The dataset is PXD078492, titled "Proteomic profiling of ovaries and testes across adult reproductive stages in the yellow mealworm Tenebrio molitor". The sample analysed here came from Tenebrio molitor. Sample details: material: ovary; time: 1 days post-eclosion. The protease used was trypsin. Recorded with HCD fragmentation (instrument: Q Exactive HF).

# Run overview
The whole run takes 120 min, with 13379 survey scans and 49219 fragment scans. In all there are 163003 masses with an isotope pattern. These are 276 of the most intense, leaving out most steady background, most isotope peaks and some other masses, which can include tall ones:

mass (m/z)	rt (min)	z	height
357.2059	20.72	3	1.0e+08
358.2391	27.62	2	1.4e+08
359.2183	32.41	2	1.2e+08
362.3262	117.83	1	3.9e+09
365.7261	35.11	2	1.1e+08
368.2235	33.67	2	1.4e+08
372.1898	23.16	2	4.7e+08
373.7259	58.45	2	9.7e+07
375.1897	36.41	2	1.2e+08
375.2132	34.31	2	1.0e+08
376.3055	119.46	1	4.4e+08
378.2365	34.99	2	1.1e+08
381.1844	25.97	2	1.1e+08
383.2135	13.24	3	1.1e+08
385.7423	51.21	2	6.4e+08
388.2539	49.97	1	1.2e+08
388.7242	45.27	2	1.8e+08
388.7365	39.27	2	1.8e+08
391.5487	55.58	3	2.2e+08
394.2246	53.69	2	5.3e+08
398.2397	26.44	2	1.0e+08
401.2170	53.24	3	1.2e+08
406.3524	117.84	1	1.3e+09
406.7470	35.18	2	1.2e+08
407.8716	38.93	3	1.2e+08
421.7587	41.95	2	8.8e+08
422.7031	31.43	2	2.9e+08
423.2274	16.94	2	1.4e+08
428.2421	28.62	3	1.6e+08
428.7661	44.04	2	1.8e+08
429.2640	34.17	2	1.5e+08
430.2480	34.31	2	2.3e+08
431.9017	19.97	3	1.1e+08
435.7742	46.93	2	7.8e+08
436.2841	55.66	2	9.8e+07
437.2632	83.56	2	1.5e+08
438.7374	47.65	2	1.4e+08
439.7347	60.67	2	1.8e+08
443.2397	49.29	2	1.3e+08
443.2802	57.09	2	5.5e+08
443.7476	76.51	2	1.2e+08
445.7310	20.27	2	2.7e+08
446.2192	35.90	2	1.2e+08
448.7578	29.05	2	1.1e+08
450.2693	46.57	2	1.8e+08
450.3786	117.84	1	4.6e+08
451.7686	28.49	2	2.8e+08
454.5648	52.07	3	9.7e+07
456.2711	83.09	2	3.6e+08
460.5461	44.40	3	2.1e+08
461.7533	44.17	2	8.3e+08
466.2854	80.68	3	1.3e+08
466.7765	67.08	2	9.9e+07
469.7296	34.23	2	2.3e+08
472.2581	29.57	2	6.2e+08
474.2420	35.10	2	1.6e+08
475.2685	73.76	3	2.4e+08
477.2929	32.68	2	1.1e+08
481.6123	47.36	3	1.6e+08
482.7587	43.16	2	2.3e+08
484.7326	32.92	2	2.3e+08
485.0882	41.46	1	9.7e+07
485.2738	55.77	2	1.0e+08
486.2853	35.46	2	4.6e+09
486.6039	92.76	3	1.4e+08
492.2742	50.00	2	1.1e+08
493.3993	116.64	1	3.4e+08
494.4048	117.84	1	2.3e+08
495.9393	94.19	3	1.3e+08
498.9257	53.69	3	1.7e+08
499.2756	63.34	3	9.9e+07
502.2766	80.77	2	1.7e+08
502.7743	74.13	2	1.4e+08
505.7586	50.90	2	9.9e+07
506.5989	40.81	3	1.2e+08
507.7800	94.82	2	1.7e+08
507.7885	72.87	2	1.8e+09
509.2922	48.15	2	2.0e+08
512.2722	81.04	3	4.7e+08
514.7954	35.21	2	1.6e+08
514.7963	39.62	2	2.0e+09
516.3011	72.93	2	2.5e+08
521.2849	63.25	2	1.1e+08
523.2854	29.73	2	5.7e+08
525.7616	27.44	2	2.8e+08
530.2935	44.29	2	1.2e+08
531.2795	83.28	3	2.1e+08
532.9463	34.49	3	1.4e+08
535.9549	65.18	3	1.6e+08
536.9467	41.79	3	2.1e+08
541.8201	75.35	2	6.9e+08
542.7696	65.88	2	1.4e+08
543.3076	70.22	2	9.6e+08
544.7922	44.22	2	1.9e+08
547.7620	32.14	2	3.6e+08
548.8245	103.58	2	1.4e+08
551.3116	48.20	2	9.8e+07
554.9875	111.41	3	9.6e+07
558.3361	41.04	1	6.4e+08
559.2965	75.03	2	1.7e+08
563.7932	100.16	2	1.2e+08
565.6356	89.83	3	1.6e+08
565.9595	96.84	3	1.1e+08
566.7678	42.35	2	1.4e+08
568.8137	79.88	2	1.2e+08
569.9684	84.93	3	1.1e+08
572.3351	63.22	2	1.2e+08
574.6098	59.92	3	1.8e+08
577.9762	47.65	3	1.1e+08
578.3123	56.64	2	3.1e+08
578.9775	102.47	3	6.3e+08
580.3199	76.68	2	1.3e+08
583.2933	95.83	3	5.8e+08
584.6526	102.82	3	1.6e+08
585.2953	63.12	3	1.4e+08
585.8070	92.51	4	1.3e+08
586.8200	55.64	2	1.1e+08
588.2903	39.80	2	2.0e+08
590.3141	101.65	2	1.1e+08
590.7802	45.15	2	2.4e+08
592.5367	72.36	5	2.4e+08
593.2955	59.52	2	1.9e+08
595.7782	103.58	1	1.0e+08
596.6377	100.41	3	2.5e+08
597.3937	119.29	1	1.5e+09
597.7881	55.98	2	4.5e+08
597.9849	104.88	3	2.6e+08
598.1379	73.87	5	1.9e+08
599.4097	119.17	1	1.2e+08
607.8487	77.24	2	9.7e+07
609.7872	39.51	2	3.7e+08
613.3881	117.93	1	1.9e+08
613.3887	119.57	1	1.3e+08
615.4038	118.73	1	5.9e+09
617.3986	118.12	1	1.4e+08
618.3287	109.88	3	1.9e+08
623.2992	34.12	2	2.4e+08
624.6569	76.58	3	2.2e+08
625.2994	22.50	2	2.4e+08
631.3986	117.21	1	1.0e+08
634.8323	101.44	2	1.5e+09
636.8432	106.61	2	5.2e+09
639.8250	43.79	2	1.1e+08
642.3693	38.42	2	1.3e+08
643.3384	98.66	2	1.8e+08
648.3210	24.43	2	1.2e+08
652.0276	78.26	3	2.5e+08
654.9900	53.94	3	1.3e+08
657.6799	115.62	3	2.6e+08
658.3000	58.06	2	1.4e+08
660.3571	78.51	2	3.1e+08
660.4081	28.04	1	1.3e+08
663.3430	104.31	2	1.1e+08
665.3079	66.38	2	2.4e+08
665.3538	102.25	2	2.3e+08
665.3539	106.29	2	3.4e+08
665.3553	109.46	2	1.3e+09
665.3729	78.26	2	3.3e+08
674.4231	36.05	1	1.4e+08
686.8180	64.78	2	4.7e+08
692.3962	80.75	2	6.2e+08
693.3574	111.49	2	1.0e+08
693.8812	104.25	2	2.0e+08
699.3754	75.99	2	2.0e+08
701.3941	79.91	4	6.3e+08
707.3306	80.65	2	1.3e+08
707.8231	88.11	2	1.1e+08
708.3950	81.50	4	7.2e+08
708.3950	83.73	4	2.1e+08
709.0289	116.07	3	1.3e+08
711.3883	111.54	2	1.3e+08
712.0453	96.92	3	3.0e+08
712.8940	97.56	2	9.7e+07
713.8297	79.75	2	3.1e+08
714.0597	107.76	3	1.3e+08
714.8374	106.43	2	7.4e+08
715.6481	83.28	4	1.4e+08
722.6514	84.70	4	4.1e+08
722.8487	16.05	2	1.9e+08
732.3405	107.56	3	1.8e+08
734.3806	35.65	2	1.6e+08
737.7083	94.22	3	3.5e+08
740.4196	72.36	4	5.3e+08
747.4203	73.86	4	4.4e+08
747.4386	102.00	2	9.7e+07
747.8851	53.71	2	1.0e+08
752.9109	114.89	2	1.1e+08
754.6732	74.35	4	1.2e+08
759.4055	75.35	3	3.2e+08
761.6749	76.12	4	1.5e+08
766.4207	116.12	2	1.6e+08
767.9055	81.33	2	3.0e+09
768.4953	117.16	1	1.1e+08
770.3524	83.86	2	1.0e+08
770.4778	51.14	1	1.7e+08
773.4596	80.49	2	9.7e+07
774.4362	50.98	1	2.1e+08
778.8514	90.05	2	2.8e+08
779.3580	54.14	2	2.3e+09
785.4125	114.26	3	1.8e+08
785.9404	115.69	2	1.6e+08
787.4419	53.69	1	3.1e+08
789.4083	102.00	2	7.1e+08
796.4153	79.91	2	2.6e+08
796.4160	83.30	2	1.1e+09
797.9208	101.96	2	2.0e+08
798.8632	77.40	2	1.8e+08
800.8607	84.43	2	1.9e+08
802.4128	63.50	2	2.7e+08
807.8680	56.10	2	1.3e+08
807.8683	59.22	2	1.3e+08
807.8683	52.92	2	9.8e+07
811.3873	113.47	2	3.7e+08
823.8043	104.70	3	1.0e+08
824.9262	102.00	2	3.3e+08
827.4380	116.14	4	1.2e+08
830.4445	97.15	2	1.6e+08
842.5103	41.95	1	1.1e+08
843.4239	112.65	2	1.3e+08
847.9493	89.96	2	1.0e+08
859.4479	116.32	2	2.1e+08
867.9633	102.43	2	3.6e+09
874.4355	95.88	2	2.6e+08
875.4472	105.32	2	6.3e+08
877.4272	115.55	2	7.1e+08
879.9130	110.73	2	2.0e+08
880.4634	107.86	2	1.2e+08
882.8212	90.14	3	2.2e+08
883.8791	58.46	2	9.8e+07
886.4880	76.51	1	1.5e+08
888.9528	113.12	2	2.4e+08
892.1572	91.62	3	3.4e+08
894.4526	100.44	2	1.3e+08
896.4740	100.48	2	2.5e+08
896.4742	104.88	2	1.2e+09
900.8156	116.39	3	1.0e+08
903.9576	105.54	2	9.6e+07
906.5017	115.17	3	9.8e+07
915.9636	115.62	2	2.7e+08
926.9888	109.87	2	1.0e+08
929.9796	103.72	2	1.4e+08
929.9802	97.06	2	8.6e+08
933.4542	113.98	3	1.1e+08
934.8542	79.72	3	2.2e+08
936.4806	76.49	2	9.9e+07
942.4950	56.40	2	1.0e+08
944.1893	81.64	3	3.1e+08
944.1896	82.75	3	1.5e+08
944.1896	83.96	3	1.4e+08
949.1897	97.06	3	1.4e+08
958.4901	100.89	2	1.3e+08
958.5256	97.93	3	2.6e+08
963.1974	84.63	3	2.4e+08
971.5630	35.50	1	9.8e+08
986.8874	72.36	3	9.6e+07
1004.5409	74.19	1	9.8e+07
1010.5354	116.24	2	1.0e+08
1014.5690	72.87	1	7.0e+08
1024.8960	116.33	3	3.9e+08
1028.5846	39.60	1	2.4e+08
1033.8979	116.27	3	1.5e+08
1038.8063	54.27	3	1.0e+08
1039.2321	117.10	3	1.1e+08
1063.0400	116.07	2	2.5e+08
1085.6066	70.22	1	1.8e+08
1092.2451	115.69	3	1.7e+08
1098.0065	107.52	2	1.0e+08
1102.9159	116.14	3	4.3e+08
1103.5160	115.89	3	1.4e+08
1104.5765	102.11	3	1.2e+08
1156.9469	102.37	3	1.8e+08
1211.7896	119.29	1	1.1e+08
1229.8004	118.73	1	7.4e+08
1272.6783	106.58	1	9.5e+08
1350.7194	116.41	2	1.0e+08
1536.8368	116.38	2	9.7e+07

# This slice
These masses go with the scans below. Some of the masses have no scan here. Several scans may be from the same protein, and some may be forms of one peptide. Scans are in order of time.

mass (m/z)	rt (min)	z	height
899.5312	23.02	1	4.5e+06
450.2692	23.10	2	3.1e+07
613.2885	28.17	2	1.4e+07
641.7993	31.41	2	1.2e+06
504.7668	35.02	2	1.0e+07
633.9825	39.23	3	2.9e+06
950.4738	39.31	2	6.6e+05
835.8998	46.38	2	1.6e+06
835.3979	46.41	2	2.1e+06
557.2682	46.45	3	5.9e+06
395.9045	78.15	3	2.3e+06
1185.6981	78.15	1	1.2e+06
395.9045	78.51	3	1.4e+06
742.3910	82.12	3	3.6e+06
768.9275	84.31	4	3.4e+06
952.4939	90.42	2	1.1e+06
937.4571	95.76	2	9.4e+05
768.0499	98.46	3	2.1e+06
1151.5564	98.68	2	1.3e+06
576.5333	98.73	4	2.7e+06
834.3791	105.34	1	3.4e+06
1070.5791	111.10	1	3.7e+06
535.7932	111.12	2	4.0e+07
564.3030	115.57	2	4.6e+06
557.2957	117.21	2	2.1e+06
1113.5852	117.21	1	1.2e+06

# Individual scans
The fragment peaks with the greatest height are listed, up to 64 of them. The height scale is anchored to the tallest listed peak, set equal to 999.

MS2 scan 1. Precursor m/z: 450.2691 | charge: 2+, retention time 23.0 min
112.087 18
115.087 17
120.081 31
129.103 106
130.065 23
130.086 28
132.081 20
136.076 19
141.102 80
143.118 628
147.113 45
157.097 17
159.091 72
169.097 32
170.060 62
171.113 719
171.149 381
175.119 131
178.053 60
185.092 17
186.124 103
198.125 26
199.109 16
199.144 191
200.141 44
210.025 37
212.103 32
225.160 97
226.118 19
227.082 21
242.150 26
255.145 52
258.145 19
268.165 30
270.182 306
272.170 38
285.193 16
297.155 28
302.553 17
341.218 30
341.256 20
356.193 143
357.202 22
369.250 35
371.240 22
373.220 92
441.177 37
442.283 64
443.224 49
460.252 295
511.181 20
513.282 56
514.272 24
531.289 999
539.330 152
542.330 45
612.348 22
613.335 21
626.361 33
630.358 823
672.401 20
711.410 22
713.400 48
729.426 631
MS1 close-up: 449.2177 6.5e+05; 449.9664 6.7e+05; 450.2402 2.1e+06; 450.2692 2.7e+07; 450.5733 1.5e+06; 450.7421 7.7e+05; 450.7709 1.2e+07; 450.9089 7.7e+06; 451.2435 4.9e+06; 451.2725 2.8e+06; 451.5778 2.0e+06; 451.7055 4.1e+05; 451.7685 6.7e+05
Candidates: {"AVVVASPTR": 0.98}
Protein: Oxidoreductase YrbE (GEV33_010010, A0A8J6HFN3)
Explained peaks:
- y1, 175.119
- y3, 373.220
- y4, 460.252
- y5, 531.289
- y6, 630.358
- y7, 729.426
- b2, 171.113
- b3, 270.182
- b4, 369.250
- y3-NH3, 356.193
- y4-NH3, 443.224
- y5-H2O, 513.282
- y6-H2O, 612.348
- y6-NH3, 613.335
- y7-H2O, 711.410
- a2, 143.118
- a4, 341.256
- internal SP-CO, 157.097
- internal VV-CO, 171.149
- internal SP, 185.092
- internal PT, 199.109
- internal VV, 199.144
- internal VAS, 258.145
- R-NH3 immonium, 112.087

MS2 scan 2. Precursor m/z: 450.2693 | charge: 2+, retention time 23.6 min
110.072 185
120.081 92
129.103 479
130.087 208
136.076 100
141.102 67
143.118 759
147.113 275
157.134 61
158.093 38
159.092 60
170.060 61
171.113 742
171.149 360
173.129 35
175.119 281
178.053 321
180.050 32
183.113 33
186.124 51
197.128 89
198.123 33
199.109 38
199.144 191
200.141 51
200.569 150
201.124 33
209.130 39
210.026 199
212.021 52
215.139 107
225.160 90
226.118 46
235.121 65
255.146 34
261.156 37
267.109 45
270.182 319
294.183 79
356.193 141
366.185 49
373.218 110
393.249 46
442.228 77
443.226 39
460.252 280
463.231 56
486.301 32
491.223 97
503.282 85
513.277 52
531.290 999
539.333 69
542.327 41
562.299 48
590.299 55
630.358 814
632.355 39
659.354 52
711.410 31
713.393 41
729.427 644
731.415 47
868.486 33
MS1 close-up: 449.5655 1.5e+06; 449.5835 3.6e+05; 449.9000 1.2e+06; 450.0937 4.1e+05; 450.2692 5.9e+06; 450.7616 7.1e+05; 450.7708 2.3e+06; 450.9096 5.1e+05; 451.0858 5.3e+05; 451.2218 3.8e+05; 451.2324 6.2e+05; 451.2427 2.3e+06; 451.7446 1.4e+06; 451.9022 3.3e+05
The same precursor as scan 1. The peaks in common include that scan's b2, b3, y1, y3, y4, y5, y6 and y7.
Candidates: {"AVVVASPTR": 0.99}
Protein: Oxidoreductase YrbE (GEV33_010010, A0A8J6HFN3)
Explained peaks:
- y1, 175.119
- y3, 373.218
- y4, 460.252
- y5, 531.290
- y6, 630.358
- y7, 729.427
- b2, 171.113
- b3, 270.182
- y1-NH3, 158.093
- y3-NH3, 356.193
- y4-NH3, 443.226
- y5-H2O, 513.277
- y7-H2O, 711.410
- a2, 143.118
- internal VV-CO, 171.149
- internal PT, 199.109
- internal VV, 199.144

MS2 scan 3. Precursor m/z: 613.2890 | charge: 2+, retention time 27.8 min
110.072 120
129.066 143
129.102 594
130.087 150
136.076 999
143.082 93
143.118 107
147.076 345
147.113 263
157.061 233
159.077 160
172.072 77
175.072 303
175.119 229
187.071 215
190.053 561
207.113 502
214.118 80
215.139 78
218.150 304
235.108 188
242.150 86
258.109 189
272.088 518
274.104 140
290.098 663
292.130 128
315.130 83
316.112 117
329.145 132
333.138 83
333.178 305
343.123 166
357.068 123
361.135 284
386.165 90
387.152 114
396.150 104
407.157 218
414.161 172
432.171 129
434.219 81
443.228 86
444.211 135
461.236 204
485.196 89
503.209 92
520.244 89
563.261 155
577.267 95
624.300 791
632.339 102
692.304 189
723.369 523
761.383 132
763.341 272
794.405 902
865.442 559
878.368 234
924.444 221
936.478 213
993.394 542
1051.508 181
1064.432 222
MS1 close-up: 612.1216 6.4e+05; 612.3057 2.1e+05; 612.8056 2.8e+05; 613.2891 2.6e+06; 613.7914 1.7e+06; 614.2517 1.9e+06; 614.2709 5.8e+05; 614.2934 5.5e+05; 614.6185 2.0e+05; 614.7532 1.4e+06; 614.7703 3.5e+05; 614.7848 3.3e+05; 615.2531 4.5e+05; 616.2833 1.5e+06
Candidates: {"SSDAAAVYQDAK": 0.99}
Protein: Oxidoreductase YrbE (GEV33_010010, A0A8J6HFN3)
Explained peaks:
- y1, 147.113
- y2, 218.150
- y3, 333.178
- y4, 461.236
- y5, 624.300
- y6, 723.369
- y7, 794.405
- y8, 865.442
- y9, 936.478
- y10, 1051.508
- b2, 175.072
- b3, 290.098
- b4, 361.135
- b5, 432.171
- b6, 503.209
- y1-H2O, 129.102
- y1-NH3, 130.087
- y4-H2O, 443.228
- y4-NH3, 444.211
- b2-H2O, 157.061
- b3-H2O, 272.088
- b4-H2O, 343.123
- b5-H2O, 414.161
- b6-H2O, 485.196
- a2, 147.076
- a4, 333.138
- internal AA, 143.082
- internal DA-CO, 159.077
- internal DA, 187.071
- internal AAA, 214.118
- internal AAV, 242.150
- internal DAA, 258.109
- internal SDA, 274.104
- internal YQ, 292.130
- internal QDA, 315.130
- internal DAAA, 329.145
- internal YQD, 407.157
- Y immonium, 136.076
Further peaks fit a co-eluting peptide: YADDAEEQMR, 2+, precursor 614.25. Ions: y1 175.119, b2 235.108, y3 434.219, y4 563.261, y5 692.304, y6 763.341, y7 878.368, y8 993.394, y9 1064.432

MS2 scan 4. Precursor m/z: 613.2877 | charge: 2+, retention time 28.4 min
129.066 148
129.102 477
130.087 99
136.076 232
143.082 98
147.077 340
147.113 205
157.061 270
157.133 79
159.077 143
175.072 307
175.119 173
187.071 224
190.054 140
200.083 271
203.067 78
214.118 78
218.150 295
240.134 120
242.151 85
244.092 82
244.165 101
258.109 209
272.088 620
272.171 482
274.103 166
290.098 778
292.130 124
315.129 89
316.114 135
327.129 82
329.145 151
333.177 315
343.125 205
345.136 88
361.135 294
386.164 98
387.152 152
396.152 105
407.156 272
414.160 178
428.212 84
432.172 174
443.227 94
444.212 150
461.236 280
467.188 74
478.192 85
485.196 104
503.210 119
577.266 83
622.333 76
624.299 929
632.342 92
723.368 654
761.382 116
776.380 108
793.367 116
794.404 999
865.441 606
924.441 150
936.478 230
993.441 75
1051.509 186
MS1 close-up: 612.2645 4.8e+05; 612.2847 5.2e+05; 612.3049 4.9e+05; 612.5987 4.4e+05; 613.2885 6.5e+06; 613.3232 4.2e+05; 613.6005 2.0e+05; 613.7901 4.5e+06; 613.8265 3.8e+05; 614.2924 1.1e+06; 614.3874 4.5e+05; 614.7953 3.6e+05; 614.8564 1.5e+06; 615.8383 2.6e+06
The same precursor as scan 3. The peaks in common include scan 3's y3, y4, y5, y6, y7, y8, y9 and y10.
Candidates: {"SSDAAAVYQDAK": 0.99}
Protein: Oxidoreductase YrbE (GEV33_010010, A0A8J6HFN3)
Explained peaks:
- y1, 147.113
- y2, 218.150
- y3, 333.177
- y4, 461.236
- y5, 624.299
- y6, 723.368
- y7, 794.404
- y8, 865.441
- y9, 936.478
- y10, 1051.509
- b2, 175.072
- b3, 290.098
- b4, 361.135
- b5, 432.172
- b6, 503.210
- y1-H2O, 129.102
- y1-NH3, 130.087
- y4-H2O, 443.227
- y4-NH3, 444.212
- b2-H2O, 157.061
- b3-H2O, 272.088
- b4-H2O, 343.125
- b5-H2O, 414.160
- b6-H2O, 485.196
- a2, 147.077
- internal AA, 143.082
- internal DA-CO, 159.077
- internal DA, 187.071
- internal SD, 203.067
- internal AAA, 214.118
- internal AAV, 242.151
- internal QD, 244.092
- internal DAA, 258.109
- internal SDA, 274.103
- internal YQ, 292.130
- internal QDA, 315.129
- internal DAAA, 329.145
- internal YQD, 407.156
- internal YQDA, 478.192
- Y immonium, 136.076

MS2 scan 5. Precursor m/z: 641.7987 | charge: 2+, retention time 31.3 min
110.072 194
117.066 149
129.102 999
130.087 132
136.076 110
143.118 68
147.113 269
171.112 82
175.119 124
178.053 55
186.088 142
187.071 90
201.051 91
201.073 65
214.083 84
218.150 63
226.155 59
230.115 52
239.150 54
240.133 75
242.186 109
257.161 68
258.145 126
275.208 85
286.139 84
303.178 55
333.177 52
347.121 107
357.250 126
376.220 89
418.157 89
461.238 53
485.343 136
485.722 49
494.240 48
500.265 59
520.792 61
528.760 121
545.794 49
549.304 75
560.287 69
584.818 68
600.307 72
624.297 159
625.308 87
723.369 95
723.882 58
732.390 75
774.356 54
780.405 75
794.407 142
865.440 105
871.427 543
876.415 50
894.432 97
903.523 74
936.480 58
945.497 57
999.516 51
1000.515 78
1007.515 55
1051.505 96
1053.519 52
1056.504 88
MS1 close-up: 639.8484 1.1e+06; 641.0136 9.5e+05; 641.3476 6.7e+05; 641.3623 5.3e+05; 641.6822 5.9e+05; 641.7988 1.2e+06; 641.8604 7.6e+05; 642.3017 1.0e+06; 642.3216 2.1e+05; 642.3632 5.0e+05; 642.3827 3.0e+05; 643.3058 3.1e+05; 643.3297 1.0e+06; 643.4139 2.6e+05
Relative to scan 3, this peptide measures about 57.02 Da heavier. Recurring here: that scan's y3, y4, y5, y6, y7, y8, y9 and y10. Moved by the same mass: that scan's b3 to 347.121, b4 to 418.157.
Candidates: {"[Carbamidomethyl]-SSDAAAVYQDAK": 0.70}
Protein: Oxidoreductase YrbE (GEV33_010010, A0A8J6HFN3), if the peptide is right
Explained peaks:
- y1, 147.113
- y2, 218.150
- y3, 333.177
- y4, 461.238
- y5, 624.297
- y6, 723.369
- y7, 794.407
- y8, 865.440
- y9, 936.480
- y10, 1051.505
- b3, 347.121
- b4, 418.157
- y1-H2O, 129.102
- y1-NH3, 130.087
- b2-H2O, 214.083
- a1, 117.066
- Y immonium, 136.076

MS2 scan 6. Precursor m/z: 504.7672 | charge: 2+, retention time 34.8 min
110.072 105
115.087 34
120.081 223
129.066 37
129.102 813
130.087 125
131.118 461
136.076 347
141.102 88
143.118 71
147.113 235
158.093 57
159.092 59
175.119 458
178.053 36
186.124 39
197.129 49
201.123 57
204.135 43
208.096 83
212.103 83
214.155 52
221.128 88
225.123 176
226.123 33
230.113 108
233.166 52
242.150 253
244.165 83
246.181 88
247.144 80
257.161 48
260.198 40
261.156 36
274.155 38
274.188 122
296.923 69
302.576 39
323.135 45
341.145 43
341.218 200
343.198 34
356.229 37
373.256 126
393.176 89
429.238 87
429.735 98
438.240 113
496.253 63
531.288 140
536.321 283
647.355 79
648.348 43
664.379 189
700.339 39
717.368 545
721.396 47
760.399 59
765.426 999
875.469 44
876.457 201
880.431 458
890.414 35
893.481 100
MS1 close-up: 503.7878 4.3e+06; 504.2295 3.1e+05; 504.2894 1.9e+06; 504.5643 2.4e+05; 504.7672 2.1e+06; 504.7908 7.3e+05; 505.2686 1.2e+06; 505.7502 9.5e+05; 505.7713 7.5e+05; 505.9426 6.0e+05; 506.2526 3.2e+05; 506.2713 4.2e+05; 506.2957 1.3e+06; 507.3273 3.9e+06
Candidates: {"KYWNLER": 0.99}
Protein: Oxidoreductase YrbE (GEV33_010010, A0A8J6HFN3)
Explained peaks:
- y1, 175.119
- y4, 531.288
- y5, 717.368
- y6, 880.431
- y1-NH3, 158.093
- y5-NH3, 700.339
- b2-H2O, 274.155
- parent-NH3++, 496.253
- Y immonium, 136.076
- W immonium, 159.092

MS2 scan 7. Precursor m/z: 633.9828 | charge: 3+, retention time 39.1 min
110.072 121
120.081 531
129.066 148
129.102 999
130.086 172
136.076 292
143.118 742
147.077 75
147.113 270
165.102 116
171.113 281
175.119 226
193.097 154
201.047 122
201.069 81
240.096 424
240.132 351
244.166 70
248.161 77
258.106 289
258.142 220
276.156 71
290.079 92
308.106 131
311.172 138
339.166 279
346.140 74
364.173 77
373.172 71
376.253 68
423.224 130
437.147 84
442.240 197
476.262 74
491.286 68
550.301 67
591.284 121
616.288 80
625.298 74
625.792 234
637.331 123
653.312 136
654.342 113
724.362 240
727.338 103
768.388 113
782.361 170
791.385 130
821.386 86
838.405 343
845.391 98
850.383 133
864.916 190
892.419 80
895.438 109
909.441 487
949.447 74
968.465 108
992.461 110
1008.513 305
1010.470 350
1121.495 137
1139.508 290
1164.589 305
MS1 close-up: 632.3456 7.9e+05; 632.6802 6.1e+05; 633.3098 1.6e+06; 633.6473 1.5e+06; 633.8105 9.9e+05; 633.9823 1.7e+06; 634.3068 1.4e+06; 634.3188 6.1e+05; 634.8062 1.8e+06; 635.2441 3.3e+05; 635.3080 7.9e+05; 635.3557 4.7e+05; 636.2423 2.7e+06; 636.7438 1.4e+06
Candidates: {"AVFC[Carbamidomethyl]EKPVAENYDKTK as its M+1 isotope": 0.99}
Protein: Oxidoreductase YrbE (GEV33_010010, A0A8J6HFN3)
Explained peaks:
- y1, 147.113
- y2, 248.161
- y3, 376.253
- y4, 491.286
- y5, 654.342
- y6, 768.388
- y8, 968.465
- y10, 1164.589
- y13++, 791.385
- y14++, 864.916
- b2, 171.113
- y1-H2O, 129.102
- y1-NH3, 130.086
- a2, 143.118
- internal FC[Carbamidomethyl]E, 437.147
- F immonium, 120.081
- Y immonium, 136.076

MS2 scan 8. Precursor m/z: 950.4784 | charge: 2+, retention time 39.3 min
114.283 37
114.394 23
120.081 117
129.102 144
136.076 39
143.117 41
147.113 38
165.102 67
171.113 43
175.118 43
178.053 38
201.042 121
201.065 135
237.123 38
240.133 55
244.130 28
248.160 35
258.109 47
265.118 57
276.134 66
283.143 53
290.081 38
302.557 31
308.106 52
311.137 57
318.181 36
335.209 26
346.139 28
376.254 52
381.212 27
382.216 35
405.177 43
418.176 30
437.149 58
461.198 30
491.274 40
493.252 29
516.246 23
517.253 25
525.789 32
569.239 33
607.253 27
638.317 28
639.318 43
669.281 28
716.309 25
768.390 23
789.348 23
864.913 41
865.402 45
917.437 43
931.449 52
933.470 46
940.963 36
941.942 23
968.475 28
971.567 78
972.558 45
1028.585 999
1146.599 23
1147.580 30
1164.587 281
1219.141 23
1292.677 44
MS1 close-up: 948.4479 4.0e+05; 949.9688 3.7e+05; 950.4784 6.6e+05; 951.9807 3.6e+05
Candidates: {"AVFC[Carbamidomethyl]EKPVAENYDKTK as its M+1 isotope": 0.90}
Protein: Oxidoreductase YrbE (GEV33_010010, A0A8J6HFN3)
Explained peaks:
- y1, 147.113
- y2, 248.160
- y3, 376.254
- y4, 491.274
- y6, 768.390
- y8, 968.475
- y10, 1164.587
- y11, 1292.677
- y14++, 864.913
- b2, 171.113
- b3, 318.181
- b5, 607.253
- y1-H2O, 129.102
- a2, 143.117
- parent-H2O++, 940.963
- internal C[Carbamidomethyl]EK, 418.176
- internal FC[Carbamidomethyl]E, 437.149
- F immonium, 120.081
- Y immonium, 136.076

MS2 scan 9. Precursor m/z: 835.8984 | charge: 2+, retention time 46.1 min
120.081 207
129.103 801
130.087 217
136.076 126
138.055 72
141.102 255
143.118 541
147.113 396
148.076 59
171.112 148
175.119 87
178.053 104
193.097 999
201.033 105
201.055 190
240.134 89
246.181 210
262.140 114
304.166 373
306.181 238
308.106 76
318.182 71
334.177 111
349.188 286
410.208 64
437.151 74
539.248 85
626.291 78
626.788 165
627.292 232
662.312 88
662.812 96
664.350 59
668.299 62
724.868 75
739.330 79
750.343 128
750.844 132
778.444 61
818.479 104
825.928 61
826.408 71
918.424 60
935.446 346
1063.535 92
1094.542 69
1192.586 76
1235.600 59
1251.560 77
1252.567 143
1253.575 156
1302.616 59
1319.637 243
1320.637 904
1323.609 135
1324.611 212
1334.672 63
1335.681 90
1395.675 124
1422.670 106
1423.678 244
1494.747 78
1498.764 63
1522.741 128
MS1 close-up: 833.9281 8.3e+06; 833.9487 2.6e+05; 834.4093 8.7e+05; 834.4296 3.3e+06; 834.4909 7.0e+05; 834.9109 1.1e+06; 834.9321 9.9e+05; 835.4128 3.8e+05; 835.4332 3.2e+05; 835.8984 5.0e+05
Candidates: {"AVFC[Carbamidomethyl]EKPVAENYDK as its M+1 isotope": 0.99}
Protein: Oxidoreductase YrbE (GEV33_010010, A0A8J6HFN3)
Explained peaks:
- y1, 147.113
- y2, 262.140
- y4, 539.248
- y5, 668.299
- y6, 739.330
- y8, 935.446
- y9, 1063.535
- y10, 1192.586
- y12++, 750.343
- b2, 171.112
- b3, 318.182
- y1-H2O, 129.103
- y1-NH3, 130.087
- y8-NH3, 918.424
- a2, 143.118
- parent-H2O++, 826.408
- internal FC[Carbamidomethyl]E, 437.151
- F immonium, 120.081
- Y immonium, 136.076
- y12++ isotope, 750.844

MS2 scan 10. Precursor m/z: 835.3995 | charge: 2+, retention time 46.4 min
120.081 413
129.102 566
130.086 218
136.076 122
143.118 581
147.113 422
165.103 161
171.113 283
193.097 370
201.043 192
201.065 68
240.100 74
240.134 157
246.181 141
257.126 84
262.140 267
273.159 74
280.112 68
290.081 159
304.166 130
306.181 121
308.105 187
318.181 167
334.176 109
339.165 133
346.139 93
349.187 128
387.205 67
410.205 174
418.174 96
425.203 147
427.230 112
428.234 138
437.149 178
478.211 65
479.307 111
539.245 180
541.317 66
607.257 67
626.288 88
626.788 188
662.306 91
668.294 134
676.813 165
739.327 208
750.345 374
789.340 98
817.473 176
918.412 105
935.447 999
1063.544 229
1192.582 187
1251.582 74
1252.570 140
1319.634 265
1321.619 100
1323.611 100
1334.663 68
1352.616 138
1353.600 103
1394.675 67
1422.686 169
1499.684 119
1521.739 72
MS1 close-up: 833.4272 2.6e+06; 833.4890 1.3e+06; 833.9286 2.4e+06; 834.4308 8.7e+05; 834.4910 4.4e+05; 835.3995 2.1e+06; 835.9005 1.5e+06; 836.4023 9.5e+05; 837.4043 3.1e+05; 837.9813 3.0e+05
Candidates: {"AVFC[Carbamidomethyl]EKPVAENYDK": 0.99}
Protein: Oxidoreductase YrbE (GEV33_010010, A0A8J6HFN3)
Explained peaks:
- y1, 147.113
- y2, 262.140
- y3, 425.203
- y4, 539.245
- y5, 668.294
- y6, 739.327
- y8, 935.447
- y9, 1063.544
- y10, 1192.582
- y11, 1352.616
- y11++, 676.813
- y12, 1499.684
- y12++, 750.345
- b2, 171.113
- b3, 318.181
- b4, 478.211
- b5, 607.257
- y1-H2O, 129.102
- y1-NH3, 130.086
- a2, 143.118
- internal FC[Carbamidomethyl]-CO, 280.112
- internal C[Carbamidomethyl]E, 290.081
- internal FC[Carbamidomethyl], 308.105
- internal C[Carbamidomethyl]EK, 418.174
- internal FC[Carbamidomethyl]E, 437.149
- F immonium, 120.081
- Y immonium, 136.076

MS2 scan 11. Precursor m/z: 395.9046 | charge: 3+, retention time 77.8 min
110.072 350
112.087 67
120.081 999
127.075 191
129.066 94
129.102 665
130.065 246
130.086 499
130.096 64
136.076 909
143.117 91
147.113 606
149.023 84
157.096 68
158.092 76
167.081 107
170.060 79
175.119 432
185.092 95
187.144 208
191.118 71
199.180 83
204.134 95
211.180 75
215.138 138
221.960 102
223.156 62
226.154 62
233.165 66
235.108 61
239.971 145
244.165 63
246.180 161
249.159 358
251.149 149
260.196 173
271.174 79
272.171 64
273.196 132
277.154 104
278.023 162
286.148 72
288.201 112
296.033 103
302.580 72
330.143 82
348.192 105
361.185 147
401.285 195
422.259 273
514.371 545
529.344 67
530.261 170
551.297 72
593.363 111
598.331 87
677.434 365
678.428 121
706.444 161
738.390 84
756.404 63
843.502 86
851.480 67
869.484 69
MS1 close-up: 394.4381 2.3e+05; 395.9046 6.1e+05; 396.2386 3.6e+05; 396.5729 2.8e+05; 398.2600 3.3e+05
Candidates: {"AGTIHLSFLVK": 0.99}
Protein: Oxidoreductase YrbE (GEV33_010010, A0A8J6HFN3)
Explained peaks:
- y1, 147.113
- y2, 246.180
- y5, 593.363
- y6, 706.444
- y7, 843.502
- y7++, 422.259
- b2, 129.066
- y1-H2O, 129.102
- y1-NH3, 130.086
- internal LSF, 348.192
- H immonium, 110.072
- F immonium, 120.081

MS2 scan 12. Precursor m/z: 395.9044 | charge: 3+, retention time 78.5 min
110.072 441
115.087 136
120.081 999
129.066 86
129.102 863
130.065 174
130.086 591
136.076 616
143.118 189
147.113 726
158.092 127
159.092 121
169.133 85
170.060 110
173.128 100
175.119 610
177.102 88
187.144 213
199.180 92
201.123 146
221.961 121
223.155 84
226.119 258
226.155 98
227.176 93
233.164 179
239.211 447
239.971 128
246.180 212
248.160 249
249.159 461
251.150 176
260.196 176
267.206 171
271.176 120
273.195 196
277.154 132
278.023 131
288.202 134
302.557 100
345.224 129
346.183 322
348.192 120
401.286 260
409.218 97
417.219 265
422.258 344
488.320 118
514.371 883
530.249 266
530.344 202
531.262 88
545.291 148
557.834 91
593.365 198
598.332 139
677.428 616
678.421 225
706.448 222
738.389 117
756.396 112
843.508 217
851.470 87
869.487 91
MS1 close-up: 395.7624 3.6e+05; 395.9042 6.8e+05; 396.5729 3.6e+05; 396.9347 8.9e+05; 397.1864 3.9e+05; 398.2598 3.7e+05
Same precursor as scan 11. Shared peaks include scan 11's b2, y1, y2, y5, y6, y7 and y7++.
Candidates: {"AGTIHLSFLVK": 0.99}
Protein: Oxidoreductase YrbE (GEV33_010010, A0A8J6HFN3)
Explained peaks:
- y1, 147.113
- y2, 246.180
- y5, 593.365
- y6, 706.448
- y7, 843.508
- y7++, 422.258
- y10++, 557.834
- b2, 129.066
- y1-H2O, 129.102
- y1-NH3, 130.086
- y4-H2O, 488.320
- internal LSF, 348.192
- internal GTIH, 409.218
- H immonium, 110.072
- F immonium, 120.081

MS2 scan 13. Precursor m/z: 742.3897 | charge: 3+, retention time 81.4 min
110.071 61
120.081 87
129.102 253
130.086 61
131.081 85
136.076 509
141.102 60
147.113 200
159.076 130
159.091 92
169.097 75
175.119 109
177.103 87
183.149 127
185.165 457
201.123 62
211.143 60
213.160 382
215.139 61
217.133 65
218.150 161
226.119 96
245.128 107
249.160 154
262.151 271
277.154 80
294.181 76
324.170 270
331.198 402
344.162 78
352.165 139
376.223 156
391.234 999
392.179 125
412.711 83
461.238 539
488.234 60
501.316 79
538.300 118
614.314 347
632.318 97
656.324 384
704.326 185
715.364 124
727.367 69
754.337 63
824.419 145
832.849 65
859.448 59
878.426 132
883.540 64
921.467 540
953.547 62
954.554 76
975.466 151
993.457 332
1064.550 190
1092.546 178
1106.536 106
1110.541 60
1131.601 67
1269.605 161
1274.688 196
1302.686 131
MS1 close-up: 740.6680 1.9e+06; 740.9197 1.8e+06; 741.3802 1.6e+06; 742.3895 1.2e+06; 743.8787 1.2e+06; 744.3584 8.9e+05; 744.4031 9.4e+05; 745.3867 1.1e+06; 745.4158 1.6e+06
Candidates: {"YRQPSPYTVPIPPAPPEDAK as its M+2 isotope": 0.90}
Protein: Oxidoreductase YrbE (GEV33_010010, A0A8J6HFN3)
Explained peaks:
- y1, 147.113
- y2, 218.150
- y6, 656.324
- y7, 727.367
- y8, 824.419
- y8++, 412.711
- y9, 921.467
- y9++, 461.238
- y11, 1131.601
- b5, 632.318
- b9, 1092.546
- b11, 1302.686
- y1-H2O, 129.102
- y1-NH3, 130.086
- y2-NH3, 201.123
- b8-H2O, 975.466
- b8-H2O++, 488.234
- a9, 1064.550
- a11, 1274.688
- Y immonium, 136.076

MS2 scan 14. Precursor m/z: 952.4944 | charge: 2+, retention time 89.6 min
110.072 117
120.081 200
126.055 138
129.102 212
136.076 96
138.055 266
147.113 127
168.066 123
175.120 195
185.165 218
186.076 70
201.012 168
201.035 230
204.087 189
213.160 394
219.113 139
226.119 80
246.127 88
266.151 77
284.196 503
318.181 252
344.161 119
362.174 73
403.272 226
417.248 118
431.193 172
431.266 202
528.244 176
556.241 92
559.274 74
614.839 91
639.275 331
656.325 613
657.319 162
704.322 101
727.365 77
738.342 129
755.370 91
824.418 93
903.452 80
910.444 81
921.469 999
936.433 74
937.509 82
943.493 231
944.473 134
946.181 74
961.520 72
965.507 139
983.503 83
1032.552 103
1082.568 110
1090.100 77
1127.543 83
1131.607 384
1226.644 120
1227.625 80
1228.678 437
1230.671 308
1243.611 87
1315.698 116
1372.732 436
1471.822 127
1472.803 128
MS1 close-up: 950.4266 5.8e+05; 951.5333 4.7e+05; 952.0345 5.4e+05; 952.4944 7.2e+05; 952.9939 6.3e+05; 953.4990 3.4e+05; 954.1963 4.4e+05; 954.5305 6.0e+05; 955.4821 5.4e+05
Candidates: {"QPSPYTVPIPPAPPEDAK": 0.99}
Protein: Oxidoreductase YrbE (GEV33_010010, A0A8J6HFN3)
Explained peaks:
- y1, 147.113
- y5, 559.274
- y6, 656.325
- y7, 727.365
- y8, 824.418
- y9, 921.469
- y11, 1131.607
- y12, 1230.671
- b2, 226.119
- y1-H2O, 129.102
- y9-H2O, 903.452
- b5-NH3, 556.241
- b7-H2O, 755.370
- b9-H2O, 965.507
- parent-H2O++, 943.493
- internal PPA, 266.151
- internal PYT-H2O, 344.161
- internal PYT, 362.174
- Y immonium, 136.076
Further peaks fit a co-eluting peptide: IVAFVGSPVASEEKELVK, 2+, precursor 951.53. Ions: b2 213.160, b3 284.196, b4 431.266, y8 961.520, y9 1032.552, y11 1228.678, y13 1372.732

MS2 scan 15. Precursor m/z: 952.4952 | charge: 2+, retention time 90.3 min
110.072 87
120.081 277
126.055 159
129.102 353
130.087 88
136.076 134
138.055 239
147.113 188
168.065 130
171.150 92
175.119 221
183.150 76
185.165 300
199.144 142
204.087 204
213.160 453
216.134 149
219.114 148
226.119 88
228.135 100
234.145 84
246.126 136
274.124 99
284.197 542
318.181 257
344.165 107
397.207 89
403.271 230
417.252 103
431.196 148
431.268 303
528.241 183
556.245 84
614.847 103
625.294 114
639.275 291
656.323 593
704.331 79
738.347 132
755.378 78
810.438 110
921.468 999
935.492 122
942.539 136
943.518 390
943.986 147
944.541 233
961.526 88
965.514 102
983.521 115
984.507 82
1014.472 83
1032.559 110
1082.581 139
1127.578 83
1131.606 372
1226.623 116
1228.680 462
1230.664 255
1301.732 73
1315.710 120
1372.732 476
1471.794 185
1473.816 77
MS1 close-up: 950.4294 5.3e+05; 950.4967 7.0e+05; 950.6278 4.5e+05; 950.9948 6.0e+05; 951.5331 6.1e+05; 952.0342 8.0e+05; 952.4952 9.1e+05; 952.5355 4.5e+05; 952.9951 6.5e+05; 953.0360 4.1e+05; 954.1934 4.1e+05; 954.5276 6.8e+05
The same precursor as scan 14. The peaks in common include scan 14's b2, y1, y6, y9, y11 and y12.
Candidates: {"QPSPYTVPIPPAPPEDAK": 0.90}
Protein: Oxidoreductase YrbE (GEV33_010010, A0A8J6HFN3)
Explained peaks:
- y1, 147.113
- y6, 656.323
- y9, 921.468
- y11, 1131.606
- y12, 1230.664
- b2, 226.119
- b9, 983.521
- y1-H2O, 129.102
- y1-NH3, 130.087
- b5-NH3, 556.245
- b7-H2O, 755.378
- b9-H2O, 965.514
- parent-NH3++, 943.986
- Y immonium, 136.076

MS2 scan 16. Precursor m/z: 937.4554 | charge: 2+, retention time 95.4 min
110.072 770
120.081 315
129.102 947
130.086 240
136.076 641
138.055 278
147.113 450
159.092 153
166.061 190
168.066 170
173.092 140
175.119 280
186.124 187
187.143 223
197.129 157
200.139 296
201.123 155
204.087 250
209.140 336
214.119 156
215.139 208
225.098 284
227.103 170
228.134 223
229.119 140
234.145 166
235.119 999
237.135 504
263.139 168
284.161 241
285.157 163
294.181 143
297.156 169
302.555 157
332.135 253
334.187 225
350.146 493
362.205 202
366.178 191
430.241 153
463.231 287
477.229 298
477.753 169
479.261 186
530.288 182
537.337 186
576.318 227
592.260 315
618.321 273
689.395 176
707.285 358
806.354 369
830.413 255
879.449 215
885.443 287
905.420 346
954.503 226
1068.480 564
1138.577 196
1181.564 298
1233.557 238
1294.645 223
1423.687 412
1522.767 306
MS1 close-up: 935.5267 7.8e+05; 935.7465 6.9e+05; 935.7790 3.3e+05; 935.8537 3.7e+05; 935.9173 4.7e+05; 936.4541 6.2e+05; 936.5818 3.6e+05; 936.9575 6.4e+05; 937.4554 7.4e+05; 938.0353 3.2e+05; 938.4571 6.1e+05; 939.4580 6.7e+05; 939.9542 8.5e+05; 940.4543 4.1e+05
Candidates: {"DPHVELLYVVDDDQSK as its M+2 isotope": 0.99}
Protein: Oxidoreductase YrbE (GEV33_010010, A0A8J6HFN3)
Explained peaks:
- y1, 147.113
- y2, 234.145
- y3, 362.205
- y4, 477.229
- y5, 592.260
- y6, 707.285
- y7, 806.354
- y8, 905.420
- y9, 1068.480
- y10, 1181.564
- y11, 1294.645
- y12, 1423.687
- y13, 1522.767
- y14++, 830.413
- b3, 350.146
- y1-H2O, 129.102
- y1-NH3, 130.086
- b3-H2O, 332.135
- internal PHV, 334.187
- internal HVE, 366.178
- internal PHVE, 463.231
- internal HVEL, 479.261
- internal PHVEL, 576.318
- internal PHVELL, 689.395
- H immonium, 110.072
- Y immonium, 136.076

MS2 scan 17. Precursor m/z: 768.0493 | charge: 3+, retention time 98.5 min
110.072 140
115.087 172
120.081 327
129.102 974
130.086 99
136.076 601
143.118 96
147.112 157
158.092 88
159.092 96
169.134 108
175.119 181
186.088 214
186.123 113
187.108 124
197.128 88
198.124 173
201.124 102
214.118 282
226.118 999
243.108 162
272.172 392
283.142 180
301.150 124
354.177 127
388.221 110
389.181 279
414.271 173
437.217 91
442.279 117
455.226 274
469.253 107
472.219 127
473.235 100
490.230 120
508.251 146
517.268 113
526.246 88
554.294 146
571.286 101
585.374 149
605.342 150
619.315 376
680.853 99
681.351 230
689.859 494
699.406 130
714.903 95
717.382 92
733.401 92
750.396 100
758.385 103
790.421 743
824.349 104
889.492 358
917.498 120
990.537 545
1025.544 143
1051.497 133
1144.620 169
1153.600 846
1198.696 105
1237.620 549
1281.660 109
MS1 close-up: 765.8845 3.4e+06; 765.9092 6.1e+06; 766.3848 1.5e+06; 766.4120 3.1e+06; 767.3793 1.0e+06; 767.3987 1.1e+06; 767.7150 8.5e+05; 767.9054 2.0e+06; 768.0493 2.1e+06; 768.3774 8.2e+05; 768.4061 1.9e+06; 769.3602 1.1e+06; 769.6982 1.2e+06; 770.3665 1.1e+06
Candidates: {"DPHVELLYVVDDDQSKWDK as its M+1 isotope": 0.50, "TTAVADEVHRPRC[Carbamidomethyl]QSKM[Oxidation]TAK": 0.15}
Different peptides fit this precursor.
Protein: Oxidoreductase YrbE (GEV33_010010, A0A8J6HFN3), if the peptide is right
Explained peaks (first sequence):
- y1, 147.112
- y1-H2O, 129.102
- y1-NH3, 130.086
- H immonium, 110.072
- Y immonium, 136.076
- W immonium, 159.092

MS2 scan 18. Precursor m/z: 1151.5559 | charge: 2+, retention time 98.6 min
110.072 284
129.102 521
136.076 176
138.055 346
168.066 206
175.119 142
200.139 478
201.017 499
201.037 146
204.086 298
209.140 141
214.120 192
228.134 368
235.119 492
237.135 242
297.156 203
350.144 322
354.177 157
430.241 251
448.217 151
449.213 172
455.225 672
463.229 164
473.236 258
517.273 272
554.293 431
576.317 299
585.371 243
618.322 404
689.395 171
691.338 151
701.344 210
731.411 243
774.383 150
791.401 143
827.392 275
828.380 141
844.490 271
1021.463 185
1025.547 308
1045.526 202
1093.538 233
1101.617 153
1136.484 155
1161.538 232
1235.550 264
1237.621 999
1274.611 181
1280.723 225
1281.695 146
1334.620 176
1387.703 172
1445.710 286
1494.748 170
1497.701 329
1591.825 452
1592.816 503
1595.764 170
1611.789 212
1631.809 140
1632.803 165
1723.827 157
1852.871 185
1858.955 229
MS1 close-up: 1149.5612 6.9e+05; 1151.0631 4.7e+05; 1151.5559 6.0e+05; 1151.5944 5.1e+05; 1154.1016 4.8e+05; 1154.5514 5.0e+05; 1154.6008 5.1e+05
Candidates: {"DPHVELLYVVDDDQSKWDK as its M+1 isotope": 0.99}
Protein: Oxidoreductase YrbE (GEV33_010010, A0A8J6HFN3)
Explained peaks:
- y3, 448.217
- y4, 576.317
- y6, 791.401
- y8, 1021.463
- y9, 1136.484
- y10, 1235.550
- y11, 1334.620
- y15, 1852.871
- y18++, 1093.538
- b3, 350.144
- b4, 449.213
- b6, 691.338
- y1-H2O, 129.102
- y6-NH3, 774.383
- internal PHVE, 463.229
- internal PHVELL, 689.395
- H immonium, 110.072
- Y immonium, 136.076

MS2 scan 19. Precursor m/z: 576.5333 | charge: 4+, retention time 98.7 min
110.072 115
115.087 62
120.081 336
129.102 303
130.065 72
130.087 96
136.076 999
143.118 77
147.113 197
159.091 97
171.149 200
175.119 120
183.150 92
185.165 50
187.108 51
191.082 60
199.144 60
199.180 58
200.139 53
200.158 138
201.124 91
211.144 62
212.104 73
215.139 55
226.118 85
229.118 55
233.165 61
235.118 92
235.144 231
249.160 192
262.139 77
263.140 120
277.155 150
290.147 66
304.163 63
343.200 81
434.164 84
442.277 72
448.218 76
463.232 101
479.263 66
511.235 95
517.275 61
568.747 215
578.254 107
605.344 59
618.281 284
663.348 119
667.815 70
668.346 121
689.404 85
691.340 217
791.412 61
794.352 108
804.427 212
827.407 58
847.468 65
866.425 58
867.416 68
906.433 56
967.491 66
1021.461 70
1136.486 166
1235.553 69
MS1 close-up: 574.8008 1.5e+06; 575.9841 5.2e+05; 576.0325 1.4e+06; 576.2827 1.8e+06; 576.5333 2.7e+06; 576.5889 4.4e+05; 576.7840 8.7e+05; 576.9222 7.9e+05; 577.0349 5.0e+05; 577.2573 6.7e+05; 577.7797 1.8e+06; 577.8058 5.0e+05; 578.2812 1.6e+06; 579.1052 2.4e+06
Candidates: {"DPHVELLYVVDDDQSKWDK as its M+2 isotope": 0.99}
Protein: Oxidoreductase YrbE (GEV33_010010, A0A8J6HFN3)
Explained peaks:
- y1, 147.113
- y2, 262.139
- y3, 448.218
- y5, 663.348
- y6, 791.412
- y7, 906.433
- y8, 1021.461
- y8++, 511.235
- y9, 1136.486
- y9++, 568.747
- y10, 1235.553
- y10++, 618.281
- y11++, 667.815
- b5, 578.254
- b6, 691.340
- b7, 804.427
- b8, 967.491
- y1-H2O, 129.102
- y1-NH3, 130.087
- internal VV-CO, 171.149
- internal VV, 199.144
- internal VE-CO, 201.124
- internal VE, 229.118
- internal PH, 235.118
- internal YV-CO, 235.144
- internal LY-CO, 249.160
- internal YV, 263.140
- internal LY, 277.155
- internal PHVE, 463.232
- internal HVEL, 479.263
- H immonium, 110.072
- Y immonium, 136.076
- W immonium, 159.091

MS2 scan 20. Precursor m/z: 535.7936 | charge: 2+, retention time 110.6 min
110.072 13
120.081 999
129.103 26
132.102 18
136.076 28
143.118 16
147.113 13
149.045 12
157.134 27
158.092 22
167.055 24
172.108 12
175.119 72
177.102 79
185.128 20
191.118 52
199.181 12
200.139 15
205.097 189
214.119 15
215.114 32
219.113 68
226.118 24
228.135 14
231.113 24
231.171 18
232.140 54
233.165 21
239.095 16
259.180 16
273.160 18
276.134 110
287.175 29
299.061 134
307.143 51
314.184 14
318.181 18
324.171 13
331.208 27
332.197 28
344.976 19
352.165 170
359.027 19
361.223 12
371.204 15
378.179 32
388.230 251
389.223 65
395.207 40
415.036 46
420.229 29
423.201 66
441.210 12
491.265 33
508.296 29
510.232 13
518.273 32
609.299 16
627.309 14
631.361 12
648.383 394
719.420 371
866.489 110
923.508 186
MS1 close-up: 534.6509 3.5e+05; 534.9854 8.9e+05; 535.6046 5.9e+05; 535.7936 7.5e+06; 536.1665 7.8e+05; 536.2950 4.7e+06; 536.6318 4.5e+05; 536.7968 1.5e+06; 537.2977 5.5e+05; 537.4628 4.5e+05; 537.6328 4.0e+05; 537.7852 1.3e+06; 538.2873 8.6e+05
Candidates: {"FGFALFGVGR": 0.99}
Protein: Oxidoreductase YrbE (GEV33_010010, A0A8J6HFN3)
Explained peaks:
- y1, 175.119
- y2, 232.140
- y3, 331.208
- y4, 388.230
- y6, 648.383
- y7, 719.420
- y8, 866.489
- y9, 923.508
- b2, 205.097
- b3, 352.165
- b4, 423.201
- y1-NH3, 158.092
- y2-NH3, 215.114
- y3-NH3, 314.184
- y4-NH3, 371.204
- y6-NH3, 631.361
- b5-H2O, 518.273
- a2, 177.102
- a3, 324.171
- a4, 395.207
- internal AL-CO, 157.134
- internal AL, 185.128
- internal FA-CO, 191.118
- internal GVG, 214.119
- internal FA, 219.113
- internal GFA, 276.134
- internal LFG, 318.181
- internal FAL, 332.197
- F immonium, 120.081

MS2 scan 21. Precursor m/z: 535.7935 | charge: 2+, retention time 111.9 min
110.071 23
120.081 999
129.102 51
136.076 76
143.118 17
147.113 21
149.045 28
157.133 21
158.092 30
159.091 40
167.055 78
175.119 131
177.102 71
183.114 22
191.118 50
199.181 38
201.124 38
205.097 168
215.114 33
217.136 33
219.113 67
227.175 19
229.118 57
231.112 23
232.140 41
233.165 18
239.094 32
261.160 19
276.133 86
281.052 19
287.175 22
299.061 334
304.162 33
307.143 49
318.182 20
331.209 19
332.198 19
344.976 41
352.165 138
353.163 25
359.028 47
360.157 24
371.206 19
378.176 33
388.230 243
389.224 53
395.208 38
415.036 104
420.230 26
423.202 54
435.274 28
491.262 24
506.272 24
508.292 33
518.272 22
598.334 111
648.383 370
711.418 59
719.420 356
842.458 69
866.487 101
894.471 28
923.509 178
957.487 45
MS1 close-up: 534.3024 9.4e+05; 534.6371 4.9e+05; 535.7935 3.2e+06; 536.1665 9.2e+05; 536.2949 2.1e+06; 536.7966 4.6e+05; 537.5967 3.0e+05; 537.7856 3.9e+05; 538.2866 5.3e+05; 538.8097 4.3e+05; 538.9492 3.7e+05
Same precursor as scan 20. Shared peaks include scan 20's y1, y2, y3, y4, y6, y7, y8 and y9.
Candidates: {"FGFALFGVGR": 0.99}
Protein: Oxidoreductase YrbE (GEV33_010010, A0A8J6HFN3)
Explained peaks:
- y1, 175.119
- y2, 232.140
- y3, 331.209
- y4, 388.230
- y6, 648.383
- y7, 719.420
- y8, 866.487
- y9, 923.509
- b2, 205.097
- b3, 352.165
- b4, 423.202
- y1-NH3, 158.092
- y2-NH3, 215.114
- y4-NH3, 371.206
- b5-H2O, 518.272
- a2, 177.102
- a4, 395.208
- internal FA-CO, 191.118
- internal FA, 219.113
- internal LF-CO, 233.165
- internal LF, 261.160
- internal GFA, 276.133
- internal LFG, 318.182
- internal FAL, 332.198
- F immonium, 120.081

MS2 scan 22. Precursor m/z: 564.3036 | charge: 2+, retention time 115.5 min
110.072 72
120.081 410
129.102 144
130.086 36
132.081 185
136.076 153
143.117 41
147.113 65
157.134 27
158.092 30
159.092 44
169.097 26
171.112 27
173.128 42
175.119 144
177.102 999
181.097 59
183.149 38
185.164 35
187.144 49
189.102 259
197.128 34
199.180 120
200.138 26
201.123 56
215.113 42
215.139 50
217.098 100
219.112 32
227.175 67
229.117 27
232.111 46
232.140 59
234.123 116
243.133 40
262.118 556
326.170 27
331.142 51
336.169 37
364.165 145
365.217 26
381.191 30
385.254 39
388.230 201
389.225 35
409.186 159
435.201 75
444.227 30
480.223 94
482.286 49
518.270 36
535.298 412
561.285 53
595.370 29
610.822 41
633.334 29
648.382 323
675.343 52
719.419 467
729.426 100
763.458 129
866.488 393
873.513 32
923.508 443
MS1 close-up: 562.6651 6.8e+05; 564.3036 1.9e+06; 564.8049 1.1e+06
Relative to scan 20, the neutral mass is about 57.02 Da heavier. The peaks in common include scan 20's y1, y2, y4, y6, y7, y8 and y9. Shifted by that mass: that scan's b2 to 262.118, b3 to 409.186, b4 to 480.223.
Candidates: {"[Carbamidomethyl]-FGFALFGVGR": 0.85}
Protein: Oxidoreductase YrbE (GEV33_010010, A0A8J6HFN3)
Explained peaks:
- y1, 175.119
- y2, 232.140
- y4, 388.230
- y5, 535.298
- y6, 648.382
- y7, 719.419
- y8, 866.488
- y9, 923.508
- b2, 262.118
- b3, 409.186
- b4, 480.223
- y1-NH3, 158.092
- y2-NH3, 215.113
- y5-NH3, 518.270
- a1, 177.102
- a2, 234.123
- a3, 381.191
- internal FA, 219.112
- F immonium, 120.081

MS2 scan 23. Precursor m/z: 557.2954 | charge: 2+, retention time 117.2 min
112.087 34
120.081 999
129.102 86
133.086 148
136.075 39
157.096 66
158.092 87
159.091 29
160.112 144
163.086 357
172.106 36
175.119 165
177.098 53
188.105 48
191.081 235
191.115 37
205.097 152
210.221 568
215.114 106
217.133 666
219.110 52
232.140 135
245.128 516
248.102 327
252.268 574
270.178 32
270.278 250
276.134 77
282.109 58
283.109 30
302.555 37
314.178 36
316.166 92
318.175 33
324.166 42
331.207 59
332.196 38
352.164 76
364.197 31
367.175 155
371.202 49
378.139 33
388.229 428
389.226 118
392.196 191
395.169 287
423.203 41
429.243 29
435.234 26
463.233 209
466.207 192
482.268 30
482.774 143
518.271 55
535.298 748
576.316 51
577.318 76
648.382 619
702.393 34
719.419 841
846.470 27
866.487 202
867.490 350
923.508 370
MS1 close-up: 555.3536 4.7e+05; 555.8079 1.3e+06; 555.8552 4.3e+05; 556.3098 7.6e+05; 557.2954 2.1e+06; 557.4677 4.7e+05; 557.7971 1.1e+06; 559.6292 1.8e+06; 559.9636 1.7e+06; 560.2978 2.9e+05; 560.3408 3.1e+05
Relative to scan 22, the neutral mass is about 14.02 Da lighter. The peaks in common include scan 22's y1, y2, y4, y5, y6, y7, y8 and y9. Shifted by that mass: that scan's b2 to 248.102, b3 to 395.169, b4 to 466.207.
Candidates: {"[Carbamyl]-FGFALFGVGR": 0.90}
Protein: Oxidoreductase YrbE (GEV33_010010, A0A8J6HFN3)
Explained peaks:
- y1, 175.119
- y2, 232.140
- y3, 331.207
- y4, 388.229
- y5, 535.298
- y6, 648.382
- y7, 719.419
- y8, 866.487
- y9, 923.508
- b1, 191.081
- b2, 248.102
- b3, 395.169
- b4, 466.207
- y1-NH3, 158.092
- y2-NH3, 215.114
- y3-NH3, 314.178
- y4-NH3, 371.202
- y5-NH3, 518.271
- y7-NH3, 702.393
- a1, 163.086
- a3, 367.175
- internal GV-CO, 129.102
- internal GV, 157.096
- internal FA-CO, 191.115
- internal GF, 205.097
- internal FA, 219.110
- internal GFA, 276.134
- internal FAL, 332.196
- R-NH3 immonium, 112.087
- F immonium, 120.081

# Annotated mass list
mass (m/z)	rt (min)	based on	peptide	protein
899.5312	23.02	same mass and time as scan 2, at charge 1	AVVVASPTR	Oxidoreductase YrbE (A0A8J6HFN3)
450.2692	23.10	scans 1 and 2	AVVVASPTR	Oxidoreductase YrbE (A0A8J6HFN3)
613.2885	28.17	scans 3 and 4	SSDAAAVYQDAK	Oxidoreductase YrbE (A0A8J6HFN3)
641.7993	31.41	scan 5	[Carbamidomethyl]-SSDAAAVYQDAK (uncertain)	Oxidoreductase YrbE (A0A8J6HFN3), if the peptide is right
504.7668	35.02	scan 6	KYWNLER	Oxidoreductase YrbE (A0A8J6HFN3)
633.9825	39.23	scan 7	AVFC[Carbamidomethyl]EKPVAENYDKTK as its M+1 isotope	Oxidoreductase YrbE (A0A8J6HFN3)
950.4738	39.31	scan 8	AVFC[Carbamidomethyl]EKPVAENYDKTK as its M+1 isotope	Oxidoreductase YrbE (A0A8J6HFN3)
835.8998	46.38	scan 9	AVFC[Carbamidomethyl]EKPVAENYDK as its M+1 isotope	Oxidoreductase YrbE (A0A8J6HFN3)
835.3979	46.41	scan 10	AVFC[Carbamidomethyl]EKPVAENYDK	Oxidoreductase YrbE (A0A8J6HFN3)
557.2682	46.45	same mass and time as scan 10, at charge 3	AVFC[Carbamidomethyl]EKPVAENYDK	Oxidoreductase YrbE (A0A8J6HFN3)
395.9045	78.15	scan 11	AGTIHLSFLVK	Oxidoreductase YrbE (A0A8J6HFN3)
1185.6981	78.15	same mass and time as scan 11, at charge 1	AGTIHLSFLVK	Oxidoreductase YrbE (A0A8J6HFN3)
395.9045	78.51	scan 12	AGTIHLSFLVK	Oxidoreductase YrbE (A0A8J6HFN3)
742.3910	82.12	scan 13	YRQPSPYTVPIPPAPPEDAK as its M+2 isotope	Oxidoreductase YrbE (A0A8J6HFN3)
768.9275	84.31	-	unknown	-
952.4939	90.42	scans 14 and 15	QPSPYTVPIPPAPPEDAK	Oxidoreductase YrbE (A0A8J6HFN3)
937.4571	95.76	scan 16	DPHVELLYVVDDDQSK as its M+2 isotope	Oxidoreductase YrbE (A0A8J6HFN3)
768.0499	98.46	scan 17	DPHVELLYVVDDDQSKWDK as its M+1 isotope (uncertain)	Oxidoreductase YrbE (A0A8J6HFN3), if the peptide is right
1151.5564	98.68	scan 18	DPHVELLYVVDDDQSKWDK as its M+1 isotope	Oxidoreductase YrbE (A0A8J6HFN3)
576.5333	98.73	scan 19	DPHVELLYVVDDDQSKWDK as its M+2 isotope	Oxidoreductase YrbE (A0A8J6HFN3)
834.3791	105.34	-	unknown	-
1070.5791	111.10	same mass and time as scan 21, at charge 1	FGFALFGVGR	Oxidoreductase YrbE (A0A8J6HFN3)
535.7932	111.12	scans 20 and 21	FGFALFGVGR	Oxidoreductase YrbE (A0A8J6HFN3)
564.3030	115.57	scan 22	[Carbamidomethyl]-FGFALFGVGR	Oxidoreductase YrbE (A0A8J6HFN3)
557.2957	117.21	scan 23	[Carbamyl]-FGFALFGVGR	Oxidoreductase YrbE (A0A8J6HFN3)
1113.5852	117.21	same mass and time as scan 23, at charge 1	[Carbamyl]-FGFALFGVGR	Oxidoreductase YrbE (A0A8J6HFN3)

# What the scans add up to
- Scans 1, 2, 3, 4, 6, 7, 8, 9, 10, 11, 12, 13, 14, 15, 16, 18, 19, 20, 21, 22 and 23: 11 peptides of Oxidoreductase YrbE (GEV33_010010, A0A8J6HFN3). These scans cover residues 6-25, 44-83, 86-92, 98-109, 112-120 and 135-150 of its 670 residues. Scans 5 and 17 may belong here too.